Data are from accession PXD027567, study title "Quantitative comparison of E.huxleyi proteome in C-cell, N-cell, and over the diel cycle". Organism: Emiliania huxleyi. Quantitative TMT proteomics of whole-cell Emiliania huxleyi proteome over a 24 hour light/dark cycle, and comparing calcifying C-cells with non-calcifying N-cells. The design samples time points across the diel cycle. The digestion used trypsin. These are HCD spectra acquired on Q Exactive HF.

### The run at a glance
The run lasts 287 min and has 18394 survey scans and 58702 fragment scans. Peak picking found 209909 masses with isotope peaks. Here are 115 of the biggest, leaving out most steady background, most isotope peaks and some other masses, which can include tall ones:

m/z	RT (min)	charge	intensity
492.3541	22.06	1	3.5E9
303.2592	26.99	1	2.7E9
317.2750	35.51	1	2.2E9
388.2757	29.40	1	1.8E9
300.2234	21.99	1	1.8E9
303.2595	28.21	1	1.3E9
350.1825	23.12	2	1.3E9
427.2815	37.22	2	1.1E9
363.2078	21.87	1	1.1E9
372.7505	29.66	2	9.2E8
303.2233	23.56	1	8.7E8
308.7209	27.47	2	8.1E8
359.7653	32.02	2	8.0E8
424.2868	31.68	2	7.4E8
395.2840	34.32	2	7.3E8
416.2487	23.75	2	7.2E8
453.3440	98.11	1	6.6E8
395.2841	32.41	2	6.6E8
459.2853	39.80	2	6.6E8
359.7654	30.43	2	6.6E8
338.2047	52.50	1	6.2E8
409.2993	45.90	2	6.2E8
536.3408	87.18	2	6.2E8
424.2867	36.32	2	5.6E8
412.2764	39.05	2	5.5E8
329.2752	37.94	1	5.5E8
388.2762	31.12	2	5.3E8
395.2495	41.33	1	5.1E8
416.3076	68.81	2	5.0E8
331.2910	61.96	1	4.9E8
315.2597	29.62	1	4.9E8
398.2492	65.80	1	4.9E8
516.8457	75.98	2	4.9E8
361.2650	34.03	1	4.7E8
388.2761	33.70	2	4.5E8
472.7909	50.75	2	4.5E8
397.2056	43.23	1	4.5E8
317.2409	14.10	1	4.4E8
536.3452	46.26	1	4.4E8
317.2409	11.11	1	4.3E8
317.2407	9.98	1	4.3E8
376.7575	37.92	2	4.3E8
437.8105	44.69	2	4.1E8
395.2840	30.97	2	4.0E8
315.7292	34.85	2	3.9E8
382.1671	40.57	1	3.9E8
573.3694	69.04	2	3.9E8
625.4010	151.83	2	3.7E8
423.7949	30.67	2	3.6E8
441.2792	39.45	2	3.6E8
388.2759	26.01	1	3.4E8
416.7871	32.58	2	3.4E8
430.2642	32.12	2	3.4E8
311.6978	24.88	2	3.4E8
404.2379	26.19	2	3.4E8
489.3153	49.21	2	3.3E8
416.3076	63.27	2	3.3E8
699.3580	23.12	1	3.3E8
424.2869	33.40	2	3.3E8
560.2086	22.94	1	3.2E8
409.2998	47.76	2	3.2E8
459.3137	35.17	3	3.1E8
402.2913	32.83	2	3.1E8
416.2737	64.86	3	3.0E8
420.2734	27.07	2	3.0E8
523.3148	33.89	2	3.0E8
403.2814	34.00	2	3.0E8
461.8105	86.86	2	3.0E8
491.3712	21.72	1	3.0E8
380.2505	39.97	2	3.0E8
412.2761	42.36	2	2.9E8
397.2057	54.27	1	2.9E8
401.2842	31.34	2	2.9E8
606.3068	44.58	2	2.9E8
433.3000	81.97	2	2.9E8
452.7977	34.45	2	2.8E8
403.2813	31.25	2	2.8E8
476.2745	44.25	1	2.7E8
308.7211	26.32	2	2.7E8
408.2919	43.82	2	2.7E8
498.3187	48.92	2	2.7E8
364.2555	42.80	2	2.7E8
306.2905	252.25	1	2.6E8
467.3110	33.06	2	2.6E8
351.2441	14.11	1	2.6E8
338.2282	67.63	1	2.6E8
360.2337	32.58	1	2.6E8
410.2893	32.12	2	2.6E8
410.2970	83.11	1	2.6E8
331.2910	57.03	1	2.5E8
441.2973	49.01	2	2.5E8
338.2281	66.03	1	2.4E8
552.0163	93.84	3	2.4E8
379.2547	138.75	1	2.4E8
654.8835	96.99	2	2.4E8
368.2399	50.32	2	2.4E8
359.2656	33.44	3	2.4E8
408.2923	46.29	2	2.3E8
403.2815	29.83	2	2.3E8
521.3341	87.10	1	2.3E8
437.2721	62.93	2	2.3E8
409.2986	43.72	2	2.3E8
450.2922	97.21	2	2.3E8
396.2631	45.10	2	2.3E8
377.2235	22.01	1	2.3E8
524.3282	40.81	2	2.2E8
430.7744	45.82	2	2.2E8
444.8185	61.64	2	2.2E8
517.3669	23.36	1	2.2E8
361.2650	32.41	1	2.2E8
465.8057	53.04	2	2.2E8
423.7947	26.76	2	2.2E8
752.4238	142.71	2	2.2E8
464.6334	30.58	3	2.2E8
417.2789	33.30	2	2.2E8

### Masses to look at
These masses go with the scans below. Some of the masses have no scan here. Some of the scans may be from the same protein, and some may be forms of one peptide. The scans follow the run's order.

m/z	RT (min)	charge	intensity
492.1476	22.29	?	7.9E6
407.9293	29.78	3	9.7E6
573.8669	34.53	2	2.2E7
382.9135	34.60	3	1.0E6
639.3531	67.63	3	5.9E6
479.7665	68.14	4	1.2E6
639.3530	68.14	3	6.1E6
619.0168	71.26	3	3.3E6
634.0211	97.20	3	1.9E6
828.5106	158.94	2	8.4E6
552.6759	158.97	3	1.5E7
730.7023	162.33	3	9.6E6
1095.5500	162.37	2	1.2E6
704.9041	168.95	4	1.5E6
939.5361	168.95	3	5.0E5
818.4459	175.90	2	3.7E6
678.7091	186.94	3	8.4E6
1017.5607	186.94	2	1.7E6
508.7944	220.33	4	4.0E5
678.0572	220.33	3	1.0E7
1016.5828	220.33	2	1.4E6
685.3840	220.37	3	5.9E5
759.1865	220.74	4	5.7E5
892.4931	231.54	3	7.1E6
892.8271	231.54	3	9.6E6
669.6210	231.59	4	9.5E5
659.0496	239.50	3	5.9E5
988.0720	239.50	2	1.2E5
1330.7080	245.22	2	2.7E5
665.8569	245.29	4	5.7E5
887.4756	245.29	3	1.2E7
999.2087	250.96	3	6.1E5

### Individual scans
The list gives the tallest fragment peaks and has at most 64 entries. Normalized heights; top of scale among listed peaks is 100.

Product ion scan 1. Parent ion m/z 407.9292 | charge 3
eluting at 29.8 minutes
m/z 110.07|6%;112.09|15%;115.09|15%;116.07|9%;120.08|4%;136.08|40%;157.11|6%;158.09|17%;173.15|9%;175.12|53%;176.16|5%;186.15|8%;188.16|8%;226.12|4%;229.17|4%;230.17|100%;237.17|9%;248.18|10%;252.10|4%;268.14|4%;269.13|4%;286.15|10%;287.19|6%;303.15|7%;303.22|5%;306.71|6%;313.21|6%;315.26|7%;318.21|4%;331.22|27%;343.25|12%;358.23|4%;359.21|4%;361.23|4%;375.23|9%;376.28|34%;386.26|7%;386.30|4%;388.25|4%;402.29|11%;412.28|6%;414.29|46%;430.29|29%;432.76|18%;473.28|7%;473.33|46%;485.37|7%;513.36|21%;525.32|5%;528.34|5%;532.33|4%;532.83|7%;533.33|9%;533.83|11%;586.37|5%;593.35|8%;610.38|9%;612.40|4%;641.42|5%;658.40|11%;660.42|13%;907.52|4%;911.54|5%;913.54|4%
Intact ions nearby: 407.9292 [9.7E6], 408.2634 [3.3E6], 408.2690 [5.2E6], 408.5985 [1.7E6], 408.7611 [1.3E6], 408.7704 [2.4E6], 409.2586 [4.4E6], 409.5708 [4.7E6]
Peptide call: not identified

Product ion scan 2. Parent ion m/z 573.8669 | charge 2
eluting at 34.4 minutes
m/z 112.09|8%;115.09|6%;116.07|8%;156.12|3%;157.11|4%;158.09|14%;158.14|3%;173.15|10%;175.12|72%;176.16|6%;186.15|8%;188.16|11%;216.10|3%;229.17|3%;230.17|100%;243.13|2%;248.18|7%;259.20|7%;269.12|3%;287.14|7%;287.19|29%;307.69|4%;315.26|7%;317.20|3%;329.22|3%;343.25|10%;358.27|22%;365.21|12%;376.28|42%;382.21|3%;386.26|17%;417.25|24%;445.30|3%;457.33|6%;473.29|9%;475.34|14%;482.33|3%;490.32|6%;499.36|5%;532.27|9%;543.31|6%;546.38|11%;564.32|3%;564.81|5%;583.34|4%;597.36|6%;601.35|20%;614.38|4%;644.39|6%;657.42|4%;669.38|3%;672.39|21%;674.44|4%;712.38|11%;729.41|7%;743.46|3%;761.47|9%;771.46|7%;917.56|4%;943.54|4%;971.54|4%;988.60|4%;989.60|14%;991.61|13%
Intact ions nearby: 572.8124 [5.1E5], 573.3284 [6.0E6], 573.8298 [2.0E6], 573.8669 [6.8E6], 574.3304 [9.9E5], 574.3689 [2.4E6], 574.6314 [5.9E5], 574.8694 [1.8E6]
Peptide call: (+229.16)-GVSQAVK(+229.16)
Estimated probability: 99%
Other candidates: none
From: phosphopyruvate hydratase (EMIHUDRAFT_420746, R1DW82)
Peak assignments:
m/z 230.17: whole tag
m/z 376.28: y1
m/z 287.19: b1
m/z 358.27: a2
m/z 672.39: b5
m/z 601.35: b4
m/z 386.26: b2
m/z 475.34: y2
m/z 546.38: y3
m/z 761.47: y5
m/z 473.29: b3
m/z 259.20: a1
m/z 771.46: b6
m/z 287.14: int. SQA
m/z 457.33: y2-H2O
m/z 644.39: a5
m/z 583.34: b4-H2O
m/z 674.44: y4
m/z 269.12: int. SQA-H2O
m/z 743.46: y5-H2O
m/z 445.30: a3

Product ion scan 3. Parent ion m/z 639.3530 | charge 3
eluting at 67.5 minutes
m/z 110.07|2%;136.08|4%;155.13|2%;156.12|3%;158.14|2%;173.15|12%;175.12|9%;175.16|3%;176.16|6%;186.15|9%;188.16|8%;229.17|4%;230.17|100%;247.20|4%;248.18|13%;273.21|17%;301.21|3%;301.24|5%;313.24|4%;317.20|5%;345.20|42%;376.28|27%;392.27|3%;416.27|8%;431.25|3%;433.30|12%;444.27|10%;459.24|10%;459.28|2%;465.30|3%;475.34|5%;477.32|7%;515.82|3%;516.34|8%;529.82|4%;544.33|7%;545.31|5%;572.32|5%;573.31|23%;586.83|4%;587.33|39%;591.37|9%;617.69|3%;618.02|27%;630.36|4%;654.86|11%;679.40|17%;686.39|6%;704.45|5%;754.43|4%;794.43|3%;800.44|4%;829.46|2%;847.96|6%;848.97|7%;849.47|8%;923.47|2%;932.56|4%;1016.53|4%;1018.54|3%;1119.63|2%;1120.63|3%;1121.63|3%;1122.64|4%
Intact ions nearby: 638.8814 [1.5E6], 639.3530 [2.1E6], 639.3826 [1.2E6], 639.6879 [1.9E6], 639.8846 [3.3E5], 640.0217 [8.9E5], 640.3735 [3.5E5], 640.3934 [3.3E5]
Peptide call: (+229.16)-DNIK(+229.16)EDYM(+15.99)GK(+229.16)
Estimated probability: 99%
Other candidates: none
From: phosphopyruvate hydratase (EMIHUDRAFT_420746, R1DW82)
Peak assignments:
m/z 230.17: whole tag
m/z 345.20: b1
m/z 587.33: b6++
m/z 618.02: p-CH4SO+++
m/z 376.28: y1
m/z 679.40: y4-CH4SO
m/z 433.30: y2
m/z 459.24: b2
m/z 516.34: y3-CH4SO
m/z 416.27: y2-NH3
m/z 544.33: a3
m/z 317.20: a1
m/z 572.32: b3
m/z 529.82: b5++
m/z 136.08: imm(Y)
m/z 431.25: a2
m/z 465.30: b4++
m/z 794.43: y5-CH4SO
m/z 923.47: y6-CH4SO

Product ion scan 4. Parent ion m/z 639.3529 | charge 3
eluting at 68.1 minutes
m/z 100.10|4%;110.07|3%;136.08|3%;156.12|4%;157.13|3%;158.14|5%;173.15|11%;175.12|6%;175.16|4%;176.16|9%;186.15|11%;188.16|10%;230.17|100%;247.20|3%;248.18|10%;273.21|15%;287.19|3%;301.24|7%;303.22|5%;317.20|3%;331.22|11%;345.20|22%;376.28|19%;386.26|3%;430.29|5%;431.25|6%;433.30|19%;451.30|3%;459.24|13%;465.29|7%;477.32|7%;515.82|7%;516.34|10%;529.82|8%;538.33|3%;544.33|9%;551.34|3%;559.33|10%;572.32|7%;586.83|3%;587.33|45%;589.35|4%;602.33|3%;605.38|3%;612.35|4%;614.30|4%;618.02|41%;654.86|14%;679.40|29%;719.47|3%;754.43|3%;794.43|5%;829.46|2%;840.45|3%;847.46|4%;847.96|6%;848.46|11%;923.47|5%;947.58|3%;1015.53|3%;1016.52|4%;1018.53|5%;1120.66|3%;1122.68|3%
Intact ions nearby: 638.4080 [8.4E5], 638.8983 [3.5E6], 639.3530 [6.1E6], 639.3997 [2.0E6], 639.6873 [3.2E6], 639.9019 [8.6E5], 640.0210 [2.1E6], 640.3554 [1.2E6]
The same precursor as scan 3. Shared peaks include that scan's b1, b2, b3, b4++, b5++, b6++, y1 and y2.
Peptide call: (+229.16)-DNIK(+229.16)EDYM(+15.99)GK(+229.16)
Estimated probability: 99%
Other candidates: none
From: phosphopyruvate hydratase (EMIHUDRAFT_420746, R1DW82)
Peak assignments:
m/z 230.17: whole tag
m/z 587.33: b6++
m/z 618.02: p-CH4SO+++
m/z 679.40: y4-CH4SO
m/z 345.20: b1
m/z 433.30: y2
m/z 376.28: y1
m/z 459.24: b2
m/z 516.34: y3-CH4SO
m/z 544.33: a3
m/z 529.82: b5++
m/z 572.32: b3
m/z 465.29: b4++
m/z 431.25: a2
m/z 923.47: y6-CH4SO
m/z 794.43: y5-CH4SO
m/z 317.20: a1
m/z 136.08: imm(Y)
m/z 602.33: int. K(+229.16)ED

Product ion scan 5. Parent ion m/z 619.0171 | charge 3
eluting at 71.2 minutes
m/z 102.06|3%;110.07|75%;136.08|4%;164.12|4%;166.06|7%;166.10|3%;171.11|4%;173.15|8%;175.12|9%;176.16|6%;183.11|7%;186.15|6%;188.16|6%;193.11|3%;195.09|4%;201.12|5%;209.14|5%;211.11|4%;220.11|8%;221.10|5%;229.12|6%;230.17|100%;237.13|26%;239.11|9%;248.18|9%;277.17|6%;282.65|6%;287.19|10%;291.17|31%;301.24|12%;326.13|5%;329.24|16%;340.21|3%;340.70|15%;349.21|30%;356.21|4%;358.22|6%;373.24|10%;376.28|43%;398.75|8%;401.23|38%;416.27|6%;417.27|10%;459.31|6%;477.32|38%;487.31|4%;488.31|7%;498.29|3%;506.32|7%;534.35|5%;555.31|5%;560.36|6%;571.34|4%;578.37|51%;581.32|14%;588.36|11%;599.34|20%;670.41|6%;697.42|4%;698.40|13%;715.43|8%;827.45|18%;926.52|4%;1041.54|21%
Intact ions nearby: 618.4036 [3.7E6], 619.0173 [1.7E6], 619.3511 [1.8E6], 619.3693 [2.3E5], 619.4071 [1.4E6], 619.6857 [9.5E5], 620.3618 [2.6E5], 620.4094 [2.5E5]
Peptide call: (+229.16)-GNPTVEVDVHTTK(+229.16)
Estimated probability: 99%
Other candidates: none
From: phosphopyruvate hydratase (EMIHUDRAFT_420746, R1DW82)
Peak assignments:
m/z 230.17: whole tag
m/z 110.07: imm(H)
m/z 578.37: y3
m/z 376.28: y1
m/z 477.32: y2
m/z 401.23: b2
m/z 349.21: y4-H2O++
m/z 237.13: int. VH
m/z 1041.54: b8
m/z 599.34: b4
m/z 827.45: b6
m/z 581.32: b4-H2O
m/z 698.40: b5
m/z 287.19: b1
m/z 373.24: a2
m/z 239.11: int. HT
m/z 715.43: y4
m/z 398.75: y5-H2O++
m/z 183.11: int. TV-H2O
m/z 229.12: int. VE
m/z 670.41: a5
m/z 358.22: y4++
m/z 459.31: y2-H2O
m/z 560.36: y3-H2O
m/z 221.10: int. HT-H2O
m/z 209.14: int. VH-CO
m/z 201.12: int. TV
m/z 211.11: int. VE-H2O
m/z 697.42: y4-H2O
m/z 571.34: a4
m/z 926.52: b7
m/z 102.06: imm(E)
m/z 498.29: b3

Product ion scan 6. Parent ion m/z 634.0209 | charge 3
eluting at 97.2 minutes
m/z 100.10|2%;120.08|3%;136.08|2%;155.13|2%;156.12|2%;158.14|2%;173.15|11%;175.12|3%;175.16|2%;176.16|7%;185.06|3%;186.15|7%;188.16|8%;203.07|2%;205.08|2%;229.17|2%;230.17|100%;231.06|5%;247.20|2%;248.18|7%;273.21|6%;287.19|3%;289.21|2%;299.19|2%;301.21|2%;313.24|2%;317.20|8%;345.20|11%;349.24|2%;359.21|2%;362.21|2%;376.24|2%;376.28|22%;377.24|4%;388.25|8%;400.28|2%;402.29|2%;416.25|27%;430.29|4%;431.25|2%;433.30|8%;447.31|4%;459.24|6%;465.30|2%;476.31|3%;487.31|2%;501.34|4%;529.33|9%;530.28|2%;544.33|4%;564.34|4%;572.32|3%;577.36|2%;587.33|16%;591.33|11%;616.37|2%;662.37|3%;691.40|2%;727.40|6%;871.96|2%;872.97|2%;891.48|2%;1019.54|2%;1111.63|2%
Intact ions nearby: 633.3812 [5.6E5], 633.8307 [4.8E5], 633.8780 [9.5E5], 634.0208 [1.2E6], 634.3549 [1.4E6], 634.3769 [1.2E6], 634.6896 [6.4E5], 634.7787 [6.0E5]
Relative to scan 4, this peptide measures about 16.00 Da lighter. The peaks in common include that scan's b1, b2, b3, b4++, b6++, y1 and y2.
Peptide call: (+229.16)-DNIK(+229.16)EDYMGK(+229.16)
Estimated probability: 99%
Other candidates: none
From: phosphopyruvate hydratase (EMIHUDRAFT_420746, R1DW82)
Peak assignments:
m/z 230.17: whole tag
m/z 376.28: y1
m/z 587.33: b6++
m/z 345.20: b1
m/z 433.30: y2
m/z 317.20: a1
m/z 727.40: y4
m/z 459.24: b2
m/z 544.33: a3
m/z 564.34: y3
m/z 572.32: b3
m/z 136.08: imm(Y)
m/z 431.25: a2
m/z 465.30: b4++

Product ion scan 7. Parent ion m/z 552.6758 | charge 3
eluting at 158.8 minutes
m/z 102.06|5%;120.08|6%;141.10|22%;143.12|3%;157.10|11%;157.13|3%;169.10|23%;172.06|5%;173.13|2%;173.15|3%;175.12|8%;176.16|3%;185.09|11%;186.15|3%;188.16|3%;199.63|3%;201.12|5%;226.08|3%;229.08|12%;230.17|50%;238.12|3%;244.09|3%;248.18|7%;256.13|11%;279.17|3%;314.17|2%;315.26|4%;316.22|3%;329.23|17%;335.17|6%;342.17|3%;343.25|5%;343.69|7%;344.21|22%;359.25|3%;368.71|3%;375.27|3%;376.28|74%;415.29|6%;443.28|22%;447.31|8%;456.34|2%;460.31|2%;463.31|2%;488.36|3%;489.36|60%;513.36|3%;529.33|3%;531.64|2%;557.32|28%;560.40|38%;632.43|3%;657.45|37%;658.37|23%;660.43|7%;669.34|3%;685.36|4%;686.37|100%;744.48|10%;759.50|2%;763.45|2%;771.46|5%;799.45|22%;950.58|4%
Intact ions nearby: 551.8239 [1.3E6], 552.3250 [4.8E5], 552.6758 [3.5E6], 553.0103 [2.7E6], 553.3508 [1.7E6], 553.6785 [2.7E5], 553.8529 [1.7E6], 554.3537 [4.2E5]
Peptide call: (+229.16)-NVNEIISPALK(+229.16)
Estimated probability: 99%
Other candidates: none
From: phosphopyruvate hydratase (EMIHUDRAFT_420746, R1DW82)
Peak assignments:
m/z 686.37: b4
m/z 376.28: y1
m/z 489.36: y2
m/z 230.17: whole tag
m/z 560.40: y3
m/z 657.45: y4
m/z 557.32: b3
m/z 658.37: a4
m/z 169.10: int. PA
m/z 141.10: int. PA-CO
m/z 799.45: b5
m/z 443.28: b2
m/z 344.21: b1
m/z 329.23: y4++
m/z 185.09: int. SP
m/z 157.10: int. SP-CO
m/z 256.13: int. SPA
m/z 744.48: y5
m/z 415.29: a2
m/z 771.46: a5
m/z 201.12: int. IS
m/z 102.06: imm(E)
m/z 238.12: int. SPA-H2O
m/z 359.25: y1-NH3
m/z 226.08: int. NE-H2O
m/z 529.33: a3
m/z 669.34: b4-NH3
m/z 316.22: a1
m/z 244.09: int. NE
m/z 173.13: int. IS-CO

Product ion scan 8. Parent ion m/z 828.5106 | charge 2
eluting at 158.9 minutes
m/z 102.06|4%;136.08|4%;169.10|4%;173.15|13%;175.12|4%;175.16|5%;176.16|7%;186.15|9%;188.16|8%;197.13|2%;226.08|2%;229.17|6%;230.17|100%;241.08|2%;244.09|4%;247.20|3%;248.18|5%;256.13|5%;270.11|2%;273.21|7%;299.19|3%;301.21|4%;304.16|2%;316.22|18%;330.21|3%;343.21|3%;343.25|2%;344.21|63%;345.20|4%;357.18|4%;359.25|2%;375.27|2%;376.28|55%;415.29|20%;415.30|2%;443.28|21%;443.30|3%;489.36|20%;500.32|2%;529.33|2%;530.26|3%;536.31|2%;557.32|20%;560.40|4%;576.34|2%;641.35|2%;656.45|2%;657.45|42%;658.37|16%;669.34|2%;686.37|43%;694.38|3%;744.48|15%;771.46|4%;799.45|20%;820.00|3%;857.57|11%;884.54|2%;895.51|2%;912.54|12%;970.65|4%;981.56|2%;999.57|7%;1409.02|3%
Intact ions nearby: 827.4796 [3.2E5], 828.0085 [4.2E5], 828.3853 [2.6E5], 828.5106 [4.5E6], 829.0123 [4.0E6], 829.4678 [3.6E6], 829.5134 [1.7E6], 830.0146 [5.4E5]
Same neutral mass as scan 7, in a different charge state and at about the same time. The peaks in common include scan 7's b3, b4, b5, y1, y2, y3, y4 and y5.
Peptide call: (+229.16)-NVNEIISPALK(+229.16)
Estimated probability: 99%
Other candidates: none
From: phosphopyruvate hydratase (EMIHUDRAFT_420746, R1DW82)
Peak assignments:
m/z 230.17: whole tag
m/z 344.21: b1
m/z 376.28: y1
m/z 686.37: b4
m/z 657.45: y4
m/z 443.28: b2
m/z 415.29: a2
m/z 799.45: b5
m/z 557.32: b3
m/z 489.36: y2
m/z 316.22: a1
m/z 658.37: a4
m/z 744.48: y5
m/z 912.54: b6
m/z 857.57: y6
m/z 999.57: b7
m/z 256.13: int. SPA
m/z 169.10: int. PA
m/z 771.46: a5
m/z 560.40: y3
m/z 970.65: y7
m/z 244.09: int. NE
m/z 102.06: imm(E)
m/z 357.18: int. NEI
m/z 820.00: p-NH3++
m/z 981.56: b7-H2O
m/z 529.33: a3
m/z 895.51: b6-NH3
m/z 884.54: a6
m/z 359.25: y1-NH3
m/z 669.34: b4-NH3
m/z 226.08: int. NE-H2O

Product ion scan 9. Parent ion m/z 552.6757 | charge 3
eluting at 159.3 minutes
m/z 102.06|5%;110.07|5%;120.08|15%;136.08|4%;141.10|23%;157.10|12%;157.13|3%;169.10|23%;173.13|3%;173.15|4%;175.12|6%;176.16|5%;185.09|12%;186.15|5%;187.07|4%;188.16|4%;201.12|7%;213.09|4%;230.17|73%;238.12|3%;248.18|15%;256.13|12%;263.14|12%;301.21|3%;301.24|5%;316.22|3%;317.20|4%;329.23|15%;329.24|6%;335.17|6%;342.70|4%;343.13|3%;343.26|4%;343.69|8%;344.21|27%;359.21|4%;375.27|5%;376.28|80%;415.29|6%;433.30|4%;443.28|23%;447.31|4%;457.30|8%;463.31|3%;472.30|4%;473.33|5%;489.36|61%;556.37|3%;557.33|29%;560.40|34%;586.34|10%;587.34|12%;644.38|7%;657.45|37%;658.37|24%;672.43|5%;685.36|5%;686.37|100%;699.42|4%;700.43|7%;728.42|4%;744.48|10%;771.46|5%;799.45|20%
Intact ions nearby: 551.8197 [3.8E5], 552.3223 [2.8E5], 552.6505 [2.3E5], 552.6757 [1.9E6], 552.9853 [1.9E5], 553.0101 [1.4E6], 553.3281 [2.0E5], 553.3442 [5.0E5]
Same precursor as scan 7. Recurring here: that scan's b4, b5, y1, y2, y3, y4, y4++ and y5.
Peptide call: (+229.16)-NVNEIISPALK(+229.16)
Estimated probability: 99%
Other candidates: none
From: phosphopyruvate hydratase (EMIHUDRAFT_420746, R1DW82)
Peak assignments:
m/z 686.37: b4
m/z 376.28: y1
m/z 230.17: whole tag
m/z 489.36: y2
m/z 657.45: y4
m/z 560.40: y3
m/z 557.33: b3
m/z 344.21: b1
m/z 658.37: a4
m/z 169.10: int. PA
m/z 443.28: b2
m/z 141.10: int. PA-CO
m/z 799.45: b5
m/z 329.23: y4++
m/z 256.13: int. SPA
m/z 185.09: int. SP
m/z 157.10: int. SP-CO
m/z 744.48: y5
m/z 201.12: int. IS
m/z 415.29: a2
m/z 102.06: imm(E)
m/z 771.46: a5
m/z 316.22: a1
m/z 173.13: int. IS-CO
m/z 238.12: int. SPA-H2O

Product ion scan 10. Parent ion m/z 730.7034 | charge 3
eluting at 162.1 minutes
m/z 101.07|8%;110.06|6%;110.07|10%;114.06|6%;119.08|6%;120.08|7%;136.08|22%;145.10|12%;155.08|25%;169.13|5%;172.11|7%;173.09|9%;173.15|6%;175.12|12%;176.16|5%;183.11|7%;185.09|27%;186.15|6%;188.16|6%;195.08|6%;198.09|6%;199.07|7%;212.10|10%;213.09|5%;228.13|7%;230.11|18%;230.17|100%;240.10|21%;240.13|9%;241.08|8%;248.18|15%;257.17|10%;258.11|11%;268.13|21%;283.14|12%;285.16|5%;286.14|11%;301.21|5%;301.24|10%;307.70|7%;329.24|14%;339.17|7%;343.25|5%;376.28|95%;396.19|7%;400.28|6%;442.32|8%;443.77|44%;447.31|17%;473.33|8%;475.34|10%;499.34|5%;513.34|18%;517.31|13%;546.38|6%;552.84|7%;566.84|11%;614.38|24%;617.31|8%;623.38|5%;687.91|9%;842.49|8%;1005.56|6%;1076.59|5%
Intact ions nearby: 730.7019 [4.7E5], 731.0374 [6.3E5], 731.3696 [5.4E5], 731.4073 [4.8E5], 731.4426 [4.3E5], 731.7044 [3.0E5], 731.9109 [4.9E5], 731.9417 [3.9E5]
Peptide call: (+42.01)-AATQSEQEVQAYLDTHK(+229.16)
Estimated probability: 99%
Other candidates: none
From: phosphopyruvate hydratase (EMIHUDRAFT_420746, R1DW82)
Peak assignments:
m/z 230.17: whole tag
m/z 376.28: y1
m/z 185.09: b2
m/z 614.38: y3
m/z 136.08: imm(Y)
m/z 268.13: b3-H2O
m/z 513.34: y2
m/z 286.14: b3
m/z 257.17: y2++
m/z 110.07: imm(H)
m/z 101.07: imm(Q)
m/z 842.49: y5
m/z 307.70: y3++
m/z 396.19: b4-H2O
m/z 1005.56: y6
m/z 114.06: b1
m/z 1076.59: y7

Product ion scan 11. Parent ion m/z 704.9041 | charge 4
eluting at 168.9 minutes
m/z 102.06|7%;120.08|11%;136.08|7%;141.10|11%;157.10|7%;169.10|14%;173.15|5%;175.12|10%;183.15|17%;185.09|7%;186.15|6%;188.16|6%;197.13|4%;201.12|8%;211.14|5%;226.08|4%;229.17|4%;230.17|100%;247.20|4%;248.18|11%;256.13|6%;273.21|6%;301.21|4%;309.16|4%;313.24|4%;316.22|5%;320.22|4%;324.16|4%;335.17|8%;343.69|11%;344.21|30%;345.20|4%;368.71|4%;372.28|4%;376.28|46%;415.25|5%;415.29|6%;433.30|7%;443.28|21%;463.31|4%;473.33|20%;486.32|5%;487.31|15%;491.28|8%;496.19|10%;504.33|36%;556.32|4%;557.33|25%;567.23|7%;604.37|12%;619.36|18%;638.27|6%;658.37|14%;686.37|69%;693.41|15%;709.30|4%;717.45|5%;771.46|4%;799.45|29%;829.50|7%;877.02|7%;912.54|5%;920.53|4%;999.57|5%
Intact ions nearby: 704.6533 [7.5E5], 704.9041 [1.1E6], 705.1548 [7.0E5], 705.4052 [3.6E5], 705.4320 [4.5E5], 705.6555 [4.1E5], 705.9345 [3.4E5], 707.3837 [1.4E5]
Peptide call: (+229.16)-NVNEIISPALK(+229.16)DM(+15.99)SPIDQK(+229.16) isolated at M+1
Estimated probability: 99%
Other candidates: none
From: phosphopyruvate hydratase (EMIHUDRAFT_420746, R1DW82)
Peak assignments:
m/z 230.17: whole tag
m/z 686.37: b4
m/z 376.28: y1
m/z 504.33: y2
m/z 344.21: b1
m/z 799.45: b5
m/z 557.33: b3
m/z 443.28: b2
m/z 619.36: y3
m/z 183.15: int. PI-CO
m/z 487.31: y2-NH3
m/z 658.37: a4
m/z 169.10: int. PA
m/z 141.10: int. PA-CO
m/z 201.12: int. IS
m/z 829.50: y5
m/z 102.06: imm(E)
m/z 157.10: int. SP-CO
m/z 877.02: b12++
m/z 185.09: int. SP
m/z 415.29: a2
m/z 256.13: int. SPA
m/z 316.22: a1
m/z 415.25: y5++
m/z 486.32: y2-H2O
m/z 211.14: int. PI
m/z 999.57: b7
m/z 912.54: b6
m/z 771.46: a5

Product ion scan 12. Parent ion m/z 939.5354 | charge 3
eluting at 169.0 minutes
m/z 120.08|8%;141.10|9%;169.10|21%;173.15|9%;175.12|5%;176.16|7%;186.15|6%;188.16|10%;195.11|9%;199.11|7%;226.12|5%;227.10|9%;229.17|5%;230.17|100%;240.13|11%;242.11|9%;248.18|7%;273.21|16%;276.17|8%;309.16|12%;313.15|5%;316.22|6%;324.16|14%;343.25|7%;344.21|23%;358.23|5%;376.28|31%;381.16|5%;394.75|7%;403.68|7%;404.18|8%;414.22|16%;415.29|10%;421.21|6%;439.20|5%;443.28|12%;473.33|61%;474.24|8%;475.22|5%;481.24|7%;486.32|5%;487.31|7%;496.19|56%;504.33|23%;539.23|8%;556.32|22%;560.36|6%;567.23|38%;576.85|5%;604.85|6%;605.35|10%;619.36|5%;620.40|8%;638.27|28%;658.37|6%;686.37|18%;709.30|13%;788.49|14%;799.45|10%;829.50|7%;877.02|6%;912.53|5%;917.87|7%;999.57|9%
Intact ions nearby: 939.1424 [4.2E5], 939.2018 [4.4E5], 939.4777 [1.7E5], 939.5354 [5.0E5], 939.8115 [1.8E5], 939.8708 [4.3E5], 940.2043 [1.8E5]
Peptide call: (+229.16)-NVNEIISPALK(+229.16)DM(+15.99)SPIDQK(+229.16) isolated at M+1
Estimated probability: 99%
Other candidates: none
From: phosphopyruvate hydratase (EMIHUDRAFT_420746, R1DW82)
Peak assignments:
m/z 230.17: whole tag
m/z 376.28: y1
m/z 504.33: y2
m/z 344.21: b1
m/z 686.37: b4
m/z 443.28: b2
m/z 415.29: a2
m/z 799.45: b5
m/z 999.57: b7
m/z 917.87: p-CH4SO+++
m/z 829.50: y5
m/z 487.31: y2-NH3
m/z 877.02: b12++
m/z 658.37: a4
m/z 316.22: a1
m/z 912.53: b6
m/z 486.32: y2-H2O
m/z 619.36: y3

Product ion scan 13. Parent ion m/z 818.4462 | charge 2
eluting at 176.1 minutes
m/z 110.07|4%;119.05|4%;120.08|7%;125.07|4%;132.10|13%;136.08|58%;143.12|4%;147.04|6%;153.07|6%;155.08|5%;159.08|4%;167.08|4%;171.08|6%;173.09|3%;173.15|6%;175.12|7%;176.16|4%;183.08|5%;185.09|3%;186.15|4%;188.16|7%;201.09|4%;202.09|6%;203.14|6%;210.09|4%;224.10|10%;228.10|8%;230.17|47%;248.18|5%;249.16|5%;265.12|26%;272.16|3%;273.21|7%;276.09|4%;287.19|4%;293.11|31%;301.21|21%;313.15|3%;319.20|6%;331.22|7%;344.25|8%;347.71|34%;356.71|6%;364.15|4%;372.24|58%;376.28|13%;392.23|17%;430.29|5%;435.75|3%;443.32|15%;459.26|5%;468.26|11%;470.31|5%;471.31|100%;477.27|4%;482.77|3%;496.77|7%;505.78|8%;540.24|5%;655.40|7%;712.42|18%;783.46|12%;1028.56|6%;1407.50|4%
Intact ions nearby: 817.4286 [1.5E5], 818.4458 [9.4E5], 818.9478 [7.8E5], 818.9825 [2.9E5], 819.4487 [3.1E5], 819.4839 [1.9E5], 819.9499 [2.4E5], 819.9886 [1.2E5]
Peptide call: (+229.16)-AAVPSGASTGIYEAL
Estimated probability: 99%
Other candidates: none
From: phosphopyruvate hydratase (EMIHUDRAFT_420746, R1DW82)
Peak assignments:
m/z 471.31: b3
m/z 136.08: imm(Y)
m/z 372.24: b2
m/z 230.17: whole tag
m/z 293.11: int. YE
m/z 265.12: int. YE-CO
m/z 301.21: b1
m/z 712.42: b6
m/z 443.32: a3
m/z 132.10: y1
m/z 783.46: b7
m/z 344.25: a2
m/z 273.21: a1
m/z 655.40: b5
m/z 1028.56: b10
m/z 203.14: y2
m/z 183.08: int. EA-H2O
m/z 364.15: int. YEA
m/z 167.08: int. PS-H2O
m/z 159.08: int. AS
m/z 201.09: int. EA
m/z 185.09: int. PS
m/z 313.15: int. PSGA
m/z 272.16: int. TGI
m/z 173.09: int. EA-CO

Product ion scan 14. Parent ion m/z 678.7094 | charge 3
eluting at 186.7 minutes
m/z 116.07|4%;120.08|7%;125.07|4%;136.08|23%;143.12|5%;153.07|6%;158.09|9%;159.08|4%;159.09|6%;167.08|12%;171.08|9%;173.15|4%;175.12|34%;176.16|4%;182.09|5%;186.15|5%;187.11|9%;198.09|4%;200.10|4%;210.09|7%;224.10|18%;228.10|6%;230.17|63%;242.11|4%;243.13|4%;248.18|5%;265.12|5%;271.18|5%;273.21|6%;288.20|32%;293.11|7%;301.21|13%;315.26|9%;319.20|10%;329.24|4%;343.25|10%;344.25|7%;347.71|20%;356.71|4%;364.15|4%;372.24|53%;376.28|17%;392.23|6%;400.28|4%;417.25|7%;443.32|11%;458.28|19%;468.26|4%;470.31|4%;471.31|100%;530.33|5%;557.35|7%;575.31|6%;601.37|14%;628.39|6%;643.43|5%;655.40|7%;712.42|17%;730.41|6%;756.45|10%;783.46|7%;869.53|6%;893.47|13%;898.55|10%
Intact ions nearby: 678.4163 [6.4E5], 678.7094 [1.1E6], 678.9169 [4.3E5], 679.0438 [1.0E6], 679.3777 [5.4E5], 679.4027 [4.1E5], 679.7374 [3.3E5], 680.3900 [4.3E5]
Against scan 13, this peptide measures about 398.23 Da heavier. The peaks in common include that scan's b1, b2, b3, b5, b6 and b7. Shifted by that mass: that scan's y1 to 530.33 (y4 here), y2 to 601.37 (y5 here).
Peptide call: (+229.16)-AAVPSGASTGIYEALELR
Estimated probability: 99%
Other candidates: none
From: phosphopyruvate hydratase (EMIHUDRAFT_420746, R1DW82)
Peak assignments:
m/z 471.31: b3
m/z 230.17: whole tag
m/z 372.24: b2
m/z 175.12: y1
m/z 288.20: y2
m/z 136.08: imm(Y)
m/z 224.10: int. PSG-H2O
m/z 712.42: b6
m/z 601.37: y5
m/z 301.21: b1
m/z 893.47: y7
m/z 443.32: a3
m/z 158.09: y1-NH3
m/z 417.25: y3
m/z 783.46: b7
m/z 293.11: int. YE
m/z 344.25: a2
m/z 655.40: b5
m/z 730.41: y6
m/z 273.21: a1
m/z 265.12: int. YE-CO
m/z 271.18: y2-NH3
m/z 530.33: y4
m/z 159.08: int. AS
m/z 364.15: int. YEA
m/z 242.11: int. PSG
m/z 243.13: int. LE

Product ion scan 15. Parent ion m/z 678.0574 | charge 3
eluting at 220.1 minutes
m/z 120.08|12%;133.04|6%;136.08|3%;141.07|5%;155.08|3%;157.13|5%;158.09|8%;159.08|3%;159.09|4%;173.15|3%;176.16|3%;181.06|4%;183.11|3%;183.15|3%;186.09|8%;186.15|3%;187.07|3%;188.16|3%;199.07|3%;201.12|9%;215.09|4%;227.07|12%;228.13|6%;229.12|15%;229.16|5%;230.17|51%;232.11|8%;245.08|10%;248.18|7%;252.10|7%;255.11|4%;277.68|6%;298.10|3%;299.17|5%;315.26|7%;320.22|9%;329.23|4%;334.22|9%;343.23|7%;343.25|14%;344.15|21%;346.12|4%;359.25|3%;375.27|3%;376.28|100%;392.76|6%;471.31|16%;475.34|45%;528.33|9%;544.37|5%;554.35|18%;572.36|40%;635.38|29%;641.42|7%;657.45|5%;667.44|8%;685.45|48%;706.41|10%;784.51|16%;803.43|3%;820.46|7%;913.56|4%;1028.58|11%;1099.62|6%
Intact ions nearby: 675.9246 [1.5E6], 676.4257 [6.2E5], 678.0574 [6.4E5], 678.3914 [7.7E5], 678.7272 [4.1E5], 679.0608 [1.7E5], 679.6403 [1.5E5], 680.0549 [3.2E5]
Peptide call: (+229.16)-IQTIVEDAINAC(+57.02)VK(+229.16)
Estimated probability: 99%
Other candidates: none
From: phosphopyruvate hydratase (EMIHUDRAFT_420746, R1DW82)
Peak assignments:
m/z 376.28: y1
m/z 230.17: whole tag
m/z 685.45: b4
m/z 475.34: y2
m/z 572.36: b3
m/z 635.38: y3
m/z 344.15: int. VED
m/z 554.35: b3-H2O
m/z 784.51: b5
m/z 471.31: b2
m/z 229.12: int. VE
m/z 343.25: b1
m/z 227.07: int. ED-H2O
m/z 1028.58: b7
m/z 245.08: int. ED
m/z 706.41: y4
m/z 201.12: int. VE-CO
m/z 158.09: int. NA-CO
m/z 667.44: b4-H2O
m/z 186.09: int. NA
m/z 820.46: y5
m/z 315.26: a1
m/z 228.13: int. IN
m/z 1099.62: b8
m/z 133.04: imm(C(cam))
m/z 657.45: a4
m/z 299.17: int. AIN
m/z 544.37: a3
m/z 913.56: b6
m/z 346.12: int. NAC(+57.02)
m/z 803.43: y5-NH3
m/z 159.08: int. DA-CO
m/z 359.25: y1-NH3
m/z 187.07: int. DA

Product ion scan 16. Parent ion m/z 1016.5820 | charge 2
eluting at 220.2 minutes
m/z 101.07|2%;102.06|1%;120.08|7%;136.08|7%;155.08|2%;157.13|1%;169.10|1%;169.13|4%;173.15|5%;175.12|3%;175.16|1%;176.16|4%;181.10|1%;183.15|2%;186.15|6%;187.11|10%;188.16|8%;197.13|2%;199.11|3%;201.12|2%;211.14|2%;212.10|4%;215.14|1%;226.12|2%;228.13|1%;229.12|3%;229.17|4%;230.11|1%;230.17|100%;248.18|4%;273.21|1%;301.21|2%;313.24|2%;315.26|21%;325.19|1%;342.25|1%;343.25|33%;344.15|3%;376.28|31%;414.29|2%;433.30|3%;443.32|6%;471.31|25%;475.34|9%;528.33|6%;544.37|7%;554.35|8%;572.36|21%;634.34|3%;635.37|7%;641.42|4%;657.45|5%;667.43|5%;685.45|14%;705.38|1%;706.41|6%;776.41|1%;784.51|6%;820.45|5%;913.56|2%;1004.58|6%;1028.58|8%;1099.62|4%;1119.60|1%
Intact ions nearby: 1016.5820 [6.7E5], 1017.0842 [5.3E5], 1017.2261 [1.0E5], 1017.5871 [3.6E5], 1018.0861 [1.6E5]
The same neutral mass as scan 15, at another charge and at about the same time. Recurring here: scan 15's b6, b7, b8, y1, y2, y3, y4 and y5.
Peptide call: (+229.16)-IQTIVEDAINAC(+57.02)VK(+229.16)
Estimated probability: 99%
Other candidates: none
From: phosphopyruvate hydratase (EMIHUDRAFT_420746, R1DW82)
Peak assignments:
m/z 230.17: whole tag
m/z 343.25: b1
m/z 376.28: y1
m/z 471.31: b2
m/z 572.36: b3
m/z 315.26: a1
m/z 685.45: b4
m/z 475.34: y2
m/z 554.35: b3-H2O
m/z 1028.58: b7
m/z 544.37: a3
m/z 635.37: y3
m/z 443.32: a2
m/z 1004.58: y7
m/z 706.41: y4
m/z 784.51: b5
m/z 820.45: y5
m/z 667.43: b4-H2O
m/z 657.45: a4
m/z 212.10: int. QT-H2O
m/z 1099.62: b8
m/z 344.15: int. VED
m/z 229.12: int. VE
m/z 201.12: int. VE-CO
m/z 101.07: imm(Q)
m/z 197.13: int. TI-H2O
m/z 913.56: b6
m/z 215.14: int. TI
m/z 230.11: int. QT
m/z 228.13: int. IN
m/z 1119.60: y8
m/z 102.06: imm(E)

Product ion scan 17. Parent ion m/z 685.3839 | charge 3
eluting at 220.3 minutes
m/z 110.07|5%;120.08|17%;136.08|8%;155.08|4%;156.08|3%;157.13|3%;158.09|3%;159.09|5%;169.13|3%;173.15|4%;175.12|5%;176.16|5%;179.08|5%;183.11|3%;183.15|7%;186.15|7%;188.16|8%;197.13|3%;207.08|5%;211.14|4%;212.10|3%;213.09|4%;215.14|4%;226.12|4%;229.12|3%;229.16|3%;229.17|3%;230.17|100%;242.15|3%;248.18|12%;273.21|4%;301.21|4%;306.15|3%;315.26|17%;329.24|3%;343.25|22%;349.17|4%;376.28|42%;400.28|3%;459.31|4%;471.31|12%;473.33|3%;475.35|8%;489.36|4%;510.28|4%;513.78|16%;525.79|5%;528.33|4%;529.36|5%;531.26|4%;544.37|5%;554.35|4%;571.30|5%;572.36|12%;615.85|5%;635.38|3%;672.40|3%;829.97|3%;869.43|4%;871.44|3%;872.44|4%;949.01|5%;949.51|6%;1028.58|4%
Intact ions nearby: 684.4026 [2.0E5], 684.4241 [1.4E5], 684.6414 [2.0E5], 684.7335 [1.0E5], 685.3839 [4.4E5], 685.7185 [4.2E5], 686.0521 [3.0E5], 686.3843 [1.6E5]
Peptide call: unassigned

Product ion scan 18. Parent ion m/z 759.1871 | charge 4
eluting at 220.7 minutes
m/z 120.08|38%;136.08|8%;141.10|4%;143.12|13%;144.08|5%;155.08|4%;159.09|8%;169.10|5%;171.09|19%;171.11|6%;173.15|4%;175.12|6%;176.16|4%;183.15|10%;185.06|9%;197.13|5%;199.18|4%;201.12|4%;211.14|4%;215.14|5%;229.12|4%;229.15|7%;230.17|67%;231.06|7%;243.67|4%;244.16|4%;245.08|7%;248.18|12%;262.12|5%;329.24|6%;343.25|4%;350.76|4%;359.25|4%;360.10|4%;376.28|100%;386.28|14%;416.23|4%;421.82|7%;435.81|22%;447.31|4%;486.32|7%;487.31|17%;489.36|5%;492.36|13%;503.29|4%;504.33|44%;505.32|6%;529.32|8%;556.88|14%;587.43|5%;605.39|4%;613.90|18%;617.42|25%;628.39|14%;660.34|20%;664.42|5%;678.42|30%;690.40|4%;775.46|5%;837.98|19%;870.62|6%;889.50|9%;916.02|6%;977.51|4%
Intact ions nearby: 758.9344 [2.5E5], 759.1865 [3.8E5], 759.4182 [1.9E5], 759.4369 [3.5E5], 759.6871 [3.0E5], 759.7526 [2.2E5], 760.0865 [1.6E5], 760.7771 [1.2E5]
Peptide call: (+229.16)-K(+229.16)IAVIENEFGDVGIDDELLQK(+229.16) isolated at M+1
Estimated probability: 99%
Other candidates: none
From: CobW/HypB/UreG nucleotide-binding domain-containing protein (EMIHUDRAFT_223952, R1FJ59)
Peak assignments:
m/z 376.28: y1
m/z 230.17: whole tag
m/z 504.33: y2
m/z 120.08: imm(F)
m/z 678.42: b8++
m/z 617.42: y3
m/z 435.81: b4++
m/z 837.98: b11++
m/z 613.90: b7++
m/z 487.31: y2-NH3
m/z 386.28: b3++
m/z 556.88: b6++
m/z 143.12: int. AV-CO
m/z 492.36: b5++
m/z 231.06: int. DD
m/z 245.08: int. DE
m/z 486.32: y2-H2O
m/z 870.62: b4
m/z 916.02: b13++
m/z 171.11: int. AV
m/z 587.43: b1
m/z 360.10: int. DDE
m/z 201.12: int. ID-CO
m/z 244.16: y2-NH3++
m/z 350.76: b2++
m/z 359.25: y1-NH3
m/z 229.12: int. ID
m/z 605.39: b7-NH3++

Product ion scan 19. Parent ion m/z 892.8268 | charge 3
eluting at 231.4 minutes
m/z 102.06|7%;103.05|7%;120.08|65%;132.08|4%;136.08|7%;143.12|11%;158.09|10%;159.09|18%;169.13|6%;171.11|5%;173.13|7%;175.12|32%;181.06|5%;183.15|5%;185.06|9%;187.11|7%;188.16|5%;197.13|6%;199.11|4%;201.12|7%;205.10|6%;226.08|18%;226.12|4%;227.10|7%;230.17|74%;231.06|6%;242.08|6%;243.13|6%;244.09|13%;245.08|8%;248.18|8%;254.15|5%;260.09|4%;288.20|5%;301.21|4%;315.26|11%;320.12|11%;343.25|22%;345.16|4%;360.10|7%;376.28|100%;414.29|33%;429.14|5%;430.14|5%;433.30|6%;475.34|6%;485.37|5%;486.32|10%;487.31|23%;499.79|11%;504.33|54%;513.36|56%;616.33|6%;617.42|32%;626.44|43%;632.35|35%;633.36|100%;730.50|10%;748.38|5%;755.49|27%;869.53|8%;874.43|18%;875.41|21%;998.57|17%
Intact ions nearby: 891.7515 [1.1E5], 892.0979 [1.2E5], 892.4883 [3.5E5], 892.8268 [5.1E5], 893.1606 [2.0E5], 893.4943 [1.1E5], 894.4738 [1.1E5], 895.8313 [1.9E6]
Peptide call: (+229.16)-IAVIENEFGDVGIDDELLQK(+229.16) isolated at M+1
Estimated probability: 99%
Other candidates: none
From: CobW/HypB/UreG nucleotide-binding domain-containing protein (EMIHUDRAFT_223952, R1FJ59)
Peak assignments:
m/z 376.28: y1
m/z 230.17: whole tag
m/z 120.08: imm(F)
m/z 513.36: b3
m/z 504.33: y2
m/z 626.44: b4
m/z 414.29: b2
m/z 617.42: y3
m/z 755.49: b5
m/z 487.31: y2-NH3
m/z 343.25: b1
m/z 226.08: int. EN-H2O
m/z 998.57: b7
m/z 244.09: int. EN
m/z 320.12: int. FGD
m/z 143.12: int. AV-CO
m/z 315.26: a1
m/z 730.50: y4
m/z 486.32: y2-H2O
m/z 245.08: int. DE
m/z 869.53: b6
m/z 102.06: imm(E)
m/z 360.10: int. DDE
m/z 243.13: int. IE
m/z 231.06: int. DD
m/z 205.10: int. FG
m/z 485.37: a3
m/z 171.11: int. AV

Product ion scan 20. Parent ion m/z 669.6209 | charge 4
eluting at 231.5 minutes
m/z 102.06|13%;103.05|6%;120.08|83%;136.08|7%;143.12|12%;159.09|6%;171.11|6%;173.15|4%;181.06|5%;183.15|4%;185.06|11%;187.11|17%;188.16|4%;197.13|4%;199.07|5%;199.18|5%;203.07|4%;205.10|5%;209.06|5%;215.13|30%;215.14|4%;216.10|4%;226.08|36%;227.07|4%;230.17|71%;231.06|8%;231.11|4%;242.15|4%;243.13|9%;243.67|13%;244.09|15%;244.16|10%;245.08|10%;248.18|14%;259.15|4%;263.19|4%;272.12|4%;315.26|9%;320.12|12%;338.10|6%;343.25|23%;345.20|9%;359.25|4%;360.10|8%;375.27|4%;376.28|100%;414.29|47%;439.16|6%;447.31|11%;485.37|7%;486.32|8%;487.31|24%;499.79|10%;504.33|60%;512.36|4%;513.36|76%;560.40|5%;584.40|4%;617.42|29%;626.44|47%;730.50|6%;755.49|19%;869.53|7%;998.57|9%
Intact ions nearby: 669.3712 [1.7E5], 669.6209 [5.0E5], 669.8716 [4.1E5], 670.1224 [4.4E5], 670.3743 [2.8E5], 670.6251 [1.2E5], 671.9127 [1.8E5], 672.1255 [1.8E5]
Peptide call: (+229.16)-IAVIENEFGDVGIDDELLQK(+229.16)
Estimated probability: 99%
Other candidates: none
From: CobW/HypB/UreG nucleotide-binding domain-containing protein (EMIHUDRAFT_223952, R1FJ59)
Peak assignments:
m/z 376.28: y1
m/z 120.08: imm(F)
m/z 513.36: b3
m/z 230.17: whole tag
m/z 504.33: y2
m/z 626.44: b4
m/z 414.29: b2
m/z 226.08: int. EN-H2O
m/z 617.42: y3
m/z 487.31: y2-NH3
m/z 343.25: b1
m/z 755.49: b5
m/z 244.09: int. EN
m/z 102.06: imm(E)
m/z 320.12: int. FGD
m/z 143.12: int. AV-CO
m/z 244.16: y2-NH3++
m/z 245.08: int. DE
m/z 998.57: b7
m/z 315.26: a1
m/z 243.13: int. IE
m/z 486.32: y2-H2O
m/z 360.10: int. DDE
m/z 231.06: int. DD
m/z 869.53: b6
m/z 485.37: a3
m/z 171.11: int. AV
m/z 730.50: y4
m/z 205.10: int. FG
m/z 203.07: int. DD-CO
m/z 215.14: int. IE-CO
m/z 272.12: int. GDV
m/z 227.07: int. DE-H2O
m/z 359.25: y1-NH3
m/z 216.10: int. EN-CO
m/z 242.15: int. LQ

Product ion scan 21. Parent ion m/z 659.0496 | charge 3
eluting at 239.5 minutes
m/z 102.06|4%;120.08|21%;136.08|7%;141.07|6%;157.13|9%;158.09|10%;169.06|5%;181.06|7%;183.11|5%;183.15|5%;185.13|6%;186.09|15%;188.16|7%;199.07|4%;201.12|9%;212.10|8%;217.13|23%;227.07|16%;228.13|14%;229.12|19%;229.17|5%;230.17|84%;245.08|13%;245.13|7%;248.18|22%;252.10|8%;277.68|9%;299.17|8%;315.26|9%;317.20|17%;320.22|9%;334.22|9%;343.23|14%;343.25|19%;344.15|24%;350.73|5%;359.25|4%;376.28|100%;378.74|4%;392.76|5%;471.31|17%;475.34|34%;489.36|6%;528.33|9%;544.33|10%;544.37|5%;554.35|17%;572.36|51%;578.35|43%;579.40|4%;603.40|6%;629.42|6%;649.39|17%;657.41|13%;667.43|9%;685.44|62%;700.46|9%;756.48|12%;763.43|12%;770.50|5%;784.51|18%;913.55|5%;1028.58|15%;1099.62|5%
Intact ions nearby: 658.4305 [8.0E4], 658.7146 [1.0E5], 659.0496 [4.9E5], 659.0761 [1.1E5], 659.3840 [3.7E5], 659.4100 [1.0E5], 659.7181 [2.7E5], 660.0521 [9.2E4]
Against scan 16, the neutral mass is about 57.02 Da lighter. The peaks in common include scan 16's b3, b4, b5, b6, b7, b8, y1 and y2. Shifted by that mass: scan 16's y3 to 578.35, y4 to 649.39, y5 to 763.43.
Peptide call: (+229.16)-IQTIVEDAINACVK(+229.16)
Estimated probability: 99%
Other candidates: none
From: phosphopyruvate hydratase (EMIHUDRAFT_420746, R1DW82)
Peak assignments:
m/z 376.28: y1
m/z 230.17: whole tag
m/z 685.44: b4
m/z 572.36: b3
m/z 578.35: y3
m/z 475.34: y2
m/z 344.15: int. VED
m/z 229.12: int. VE
m/z 343.25: b1
m/z 784.51: b5
m/z 471.31: b2
m/z 554.35: b3-H2O
m/z 649.39: y4
m/z 227.07: int. ED-H2O
m/z 186.09: int. NA
m/z 1028.58: b7
m/z 228.13: int. IN
m/z 245.08: int. ED
m/z 763.43: y5
m/z 158.09: int. NA-CO
m/z 157.13: int. AI-CO
m/z 315.26: a1
m/z 201.12: int. VE-CO
m/z 667.43: b4-H2O
m/z 299.17: int. AIN
m/z 185.13: int. AI
m/z 1099.62: b8
m/z 544.37: a3
m/z 913.55: b6
m/z 359.25: y1-NH3
m/z 102.06: imm(E)

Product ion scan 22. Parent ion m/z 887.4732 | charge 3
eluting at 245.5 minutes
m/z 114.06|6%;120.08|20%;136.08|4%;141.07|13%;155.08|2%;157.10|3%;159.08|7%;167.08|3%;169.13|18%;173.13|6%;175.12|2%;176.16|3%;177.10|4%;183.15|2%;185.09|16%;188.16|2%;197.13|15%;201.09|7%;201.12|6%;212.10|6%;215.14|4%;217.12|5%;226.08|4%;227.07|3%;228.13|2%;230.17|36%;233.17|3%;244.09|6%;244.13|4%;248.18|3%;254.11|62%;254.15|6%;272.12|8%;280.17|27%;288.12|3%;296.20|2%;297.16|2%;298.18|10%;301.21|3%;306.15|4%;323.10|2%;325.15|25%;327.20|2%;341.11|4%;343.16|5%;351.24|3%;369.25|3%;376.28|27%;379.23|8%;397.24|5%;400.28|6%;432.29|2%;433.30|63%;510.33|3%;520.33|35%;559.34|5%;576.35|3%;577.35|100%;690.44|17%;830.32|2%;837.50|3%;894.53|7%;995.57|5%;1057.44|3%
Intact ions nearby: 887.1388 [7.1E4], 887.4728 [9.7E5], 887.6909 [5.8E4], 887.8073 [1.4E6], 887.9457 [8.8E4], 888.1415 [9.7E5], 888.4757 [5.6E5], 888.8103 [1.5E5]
Peptide call: (+42.01)-AASAEDNENLVPVTVLTGFLGSGK(+229.16)
Estimated probability: 99%
Other candidates: none
From: CobW/HypB/UreG nucleotide-binding domain-containing protein (EMIHUDRAFT_223952, R1FJ59)
Peak assignments:
m/z 577.35: y4
m/z 433.30: y2
m/z 254.11: b3-H2O
m/z 230.17: whole tag
m/z 520.33: y3
m/z 376.28: y1
m/z 280.17: int. PVT-H2O
m/z 325.15: b4-H2O
m/z 120.08: imm(F)
m/z 169.13: int. VP-CO
m/z 690.44: y5
m/z 185.09: b2
m/z 197.13: int. VP
m/z 141.07: int. AS-H2O
m/z 298.18: int. PVT
m/z 272.12: b3
m/z 159.08: int. AS
m/z 201.09: int. AE
m/z 894.53: y7
m/z 114.06: b1
m/z 244.09: int. NE
m/z 173.13: int. VT-CO
m/z 201.12: int. VT
m/z 397.24: int. VPVT
m/z 559.34: y4-H2O
m/z 343.16: b4
m/z 995.57: y8
m/z 244.13: a3
m/z 215.14: int. LT
m/z 226.08: int. NE-H2O
m/z 306.15: int. TGF
m/z 1057.44: b10
m/z 837.50: y6
m/z 288.12: int. SAE
m/z 167.08: b2-H2O
m/z 157.10: a2
m/z 510.33: int. PVTVL
m/z 830.32: b8
m/z 327.20: int. NLV
m/z 296.20: int. VPV
m/z 228.13: int. NL

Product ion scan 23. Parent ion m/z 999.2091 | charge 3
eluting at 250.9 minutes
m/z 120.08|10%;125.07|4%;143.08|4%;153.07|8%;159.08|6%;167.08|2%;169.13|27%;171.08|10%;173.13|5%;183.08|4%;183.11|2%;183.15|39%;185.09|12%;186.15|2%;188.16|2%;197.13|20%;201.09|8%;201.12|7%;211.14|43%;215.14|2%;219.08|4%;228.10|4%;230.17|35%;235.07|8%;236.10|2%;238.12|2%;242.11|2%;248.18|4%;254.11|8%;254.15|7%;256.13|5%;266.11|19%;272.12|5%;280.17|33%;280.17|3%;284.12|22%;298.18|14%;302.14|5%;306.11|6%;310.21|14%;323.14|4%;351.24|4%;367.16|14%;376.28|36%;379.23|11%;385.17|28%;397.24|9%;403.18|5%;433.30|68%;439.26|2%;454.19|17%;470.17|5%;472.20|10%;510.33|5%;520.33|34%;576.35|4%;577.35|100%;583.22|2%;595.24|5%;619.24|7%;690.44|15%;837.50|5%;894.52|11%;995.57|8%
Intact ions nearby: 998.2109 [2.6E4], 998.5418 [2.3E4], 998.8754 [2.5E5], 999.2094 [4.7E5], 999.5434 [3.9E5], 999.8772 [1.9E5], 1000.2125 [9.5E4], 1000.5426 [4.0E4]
Peptide call: (+229.16)-M(+15.99)AASAEDNENLVPVTVLTGFLGSGK(+229.16) isolated at M+1
Estimated probability: 80%
Other candidates: none
From: CobW/HypB/UreG nucleotide-binding domain-containing protein (EMIHUDRAFT_223952, R1FJ59), if the peptide is right
Peak assignments:
m/z 577.35: y4
m/z 433.30: y2
m/z 376.28: y1
m/z 230.17: whole tag
m/z 520.33: y3
m/z 280.17: int. PVT-H2O
m/z 690.44: y5
m/z 310.21: int. LVP
m/z 298.18: int. PVT
m/z 894.52: y7
m/z 120.08: imm(F)
m/z 397.24: int. VPVT
m/z 995.57: y8
m/z 837.50: y6
m/z 510.33: int. PVTVL
m/z 280.17: y4-H2O++
m/z 439.26: y7-NH3++

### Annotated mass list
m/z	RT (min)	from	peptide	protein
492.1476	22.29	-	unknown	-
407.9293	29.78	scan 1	unknown	-
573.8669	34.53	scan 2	(+229.16)-GVSQAVK(+229.16)	phosphopyruvate hydratase (R1DW82)
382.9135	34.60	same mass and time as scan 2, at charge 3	(+229.16)-GVSQAVK(+229.16)	phosphopyruvate hydratase (R1DW82)
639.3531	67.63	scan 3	(+229.16)-DNIK(+229.16)EDYM(+15.99)GK(+229.16)	phosphopyruvate hydratase (R1DW82)
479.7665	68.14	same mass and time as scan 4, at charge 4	(+229.16)-DNIK(+229.16)EDYM(+15.99)GK(+229.16)	phosphopyruvate hydratase (R1DW82)
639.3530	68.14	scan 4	(+229.16)-DNIK(+229.16)EDYM(+15.99)GK(+229.16)	phosphopyruvate hydratase (R1DW82)
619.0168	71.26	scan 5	(+229.16)-GNPTVEVDVHTTK(+229.16)	phosphopyruvate hydratase (R1DW82)
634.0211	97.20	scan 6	(+229.16)-DNIK(+229.16)EDYMGK(+229.16)	phosphopyruvate hydratase (R1DW82)
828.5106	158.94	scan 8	(+229.16)-NVNEIISPALK(+229.16)	phosphopyruvate hydratase (R1DW82)
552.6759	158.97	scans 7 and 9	(+229.16)-NVNEIISPALK(+229.16)	phosphopyruvate hydratase (R1DW82)
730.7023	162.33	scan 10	(+42.01)-AATQSEQEVQAYLDTHK(+229.16)	phosphopyruvate hydratase (R1DW82)
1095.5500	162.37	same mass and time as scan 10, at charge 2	(+42.01)-AATQSEQEVQAYLDTHK(+229.16)	phosphopyruvate hydratase (R1DW82)
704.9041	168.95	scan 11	(+229.16)-NVNEIISPALK(+229.16)DM(+15.99)SPIDQK(+229.16) isolated at M+1	phosphopyruvate hydratase (R1DW82)
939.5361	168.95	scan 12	(+229.16)-NVNEIISPALK(+229.16)DM(+15.99)SPIDQK(+229.16) isolated at M+1	phosphopyruvate hydratase (R1DW82)
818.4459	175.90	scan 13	(+229.16)-AAVPSGASTGIYEAL	phosphopyruvate hydratase (R1DW82)
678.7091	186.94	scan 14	(+229.16)-AAVPSGASTGIYEALELR	phosphopyruvate hydratase (R1DW82)
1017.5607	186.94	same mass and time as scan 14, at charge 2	(+229.16)-AAVPSGASTGIYEALELR	phosphopyruvate hydratase (R1DW82)
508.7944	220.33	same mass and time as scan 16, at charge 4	(+229.16)-IQTIVEDAINAC(+57.02)VK(+229.16)	phosphopyruvate hydratase (R1DW82)
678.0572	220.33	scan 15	(+229.16)-IQTIVEDAINAC(+57.02)VK(+229.16)	phosphopyruvate hydratase (R1DW82)
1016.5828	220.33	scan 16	(+229.16)-IQTIVEDAINAC(+57.02)VK(+229.16)	phosphopyruvate hydratase (R1DW82)
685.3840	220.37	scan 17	unknown	-
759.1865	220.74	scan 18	(+229.16)-K(+229.16)IAVIENEFGDVGIDDELLQK(+229.16) isolated at M+1	CobW/HypB/UreG nucleotide-binding domain-containing protein (R1FJ59)
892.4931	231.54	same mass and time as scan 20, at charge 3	(+229.16)-IAVIENEFGDVGIDDELLQK(+229.16)	CobW/HypB/UreG nucleotide-binding domain-containing protein (R1FJ59)
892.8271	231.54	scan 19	(+229.16)-IAVIENEFGDVGIDDELLQK(+229.16) isolated at M+1	CobW/HypB/UreG nucleotide-binding domain-containing protein (R1FJ59)
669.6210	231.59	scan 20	(+229.16)-IAVIENEFGDVGIDDELLQK(+229.16)	CobW/HypB/UreG nucleotide-binding domain-containing protein (R1FJ59)
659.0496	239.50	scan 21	(+229.16)-IQTIVEDAINACVK(+229.16)	phosphopyruvate hydratase (R1DW82)
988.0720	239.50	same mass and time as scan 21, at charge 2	(+229.16)-IQTIVEDAINACVK(+229.16)	phosphopyruvate hydratase (R1DW82)
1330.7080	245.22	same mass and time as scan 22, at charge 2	(+42.01)-AASAEDNENLVPVTVLTGFLGSGK(+229.16)	CobW/HypB/UreG nucleotide-binding domain-containing protein (R1FJ59)
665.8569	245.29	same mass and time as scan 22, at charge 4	(+42.01)-AASAEDNENLVPVTVLTGFLGSGK(+229.16)	CobW/HypB/UreG nucleotide-binding domain-containing protein (R1FJ59)
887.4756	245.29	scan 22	(+42.01)-AASAEDNENLVPVTVLTGFLGSGK(+229.16)	CobW/HypB/UreG nucleotide-binding domain-containing protein (R1FJ59)
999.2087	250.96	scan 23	(+229.16)-M(+15.99)AASAEDNENLVPVTVLTGFLGSGK(+229.16) isolated at M+1 (uncertain)	CobW/HypB/UreG nucleotide-binding domain-containing protein (R1FJ59), if the peptide is right

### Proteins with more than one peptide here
- Scans 2, 3, 4, 5, 6, 7, 8, 9, 10, 11, 12, 13, 14, 15, 16 and 21: 9 peptides of phosphopyruvate hydratase (EMIHUDRAFT_420746, R1DW82). These scans cover residues 2-32, 68-80 and 85-138 of its 499 residues.
- Scans 18, 19, 20 and 22: 3 peptides of CobW/HypB/UreG nucleotide-binding domain-containing protein (EMIHUDRAFT_223952, R1FJ59). These scans cover residues 2-25 and 40-60 of its 65 residues. Scan 23 may belong here too.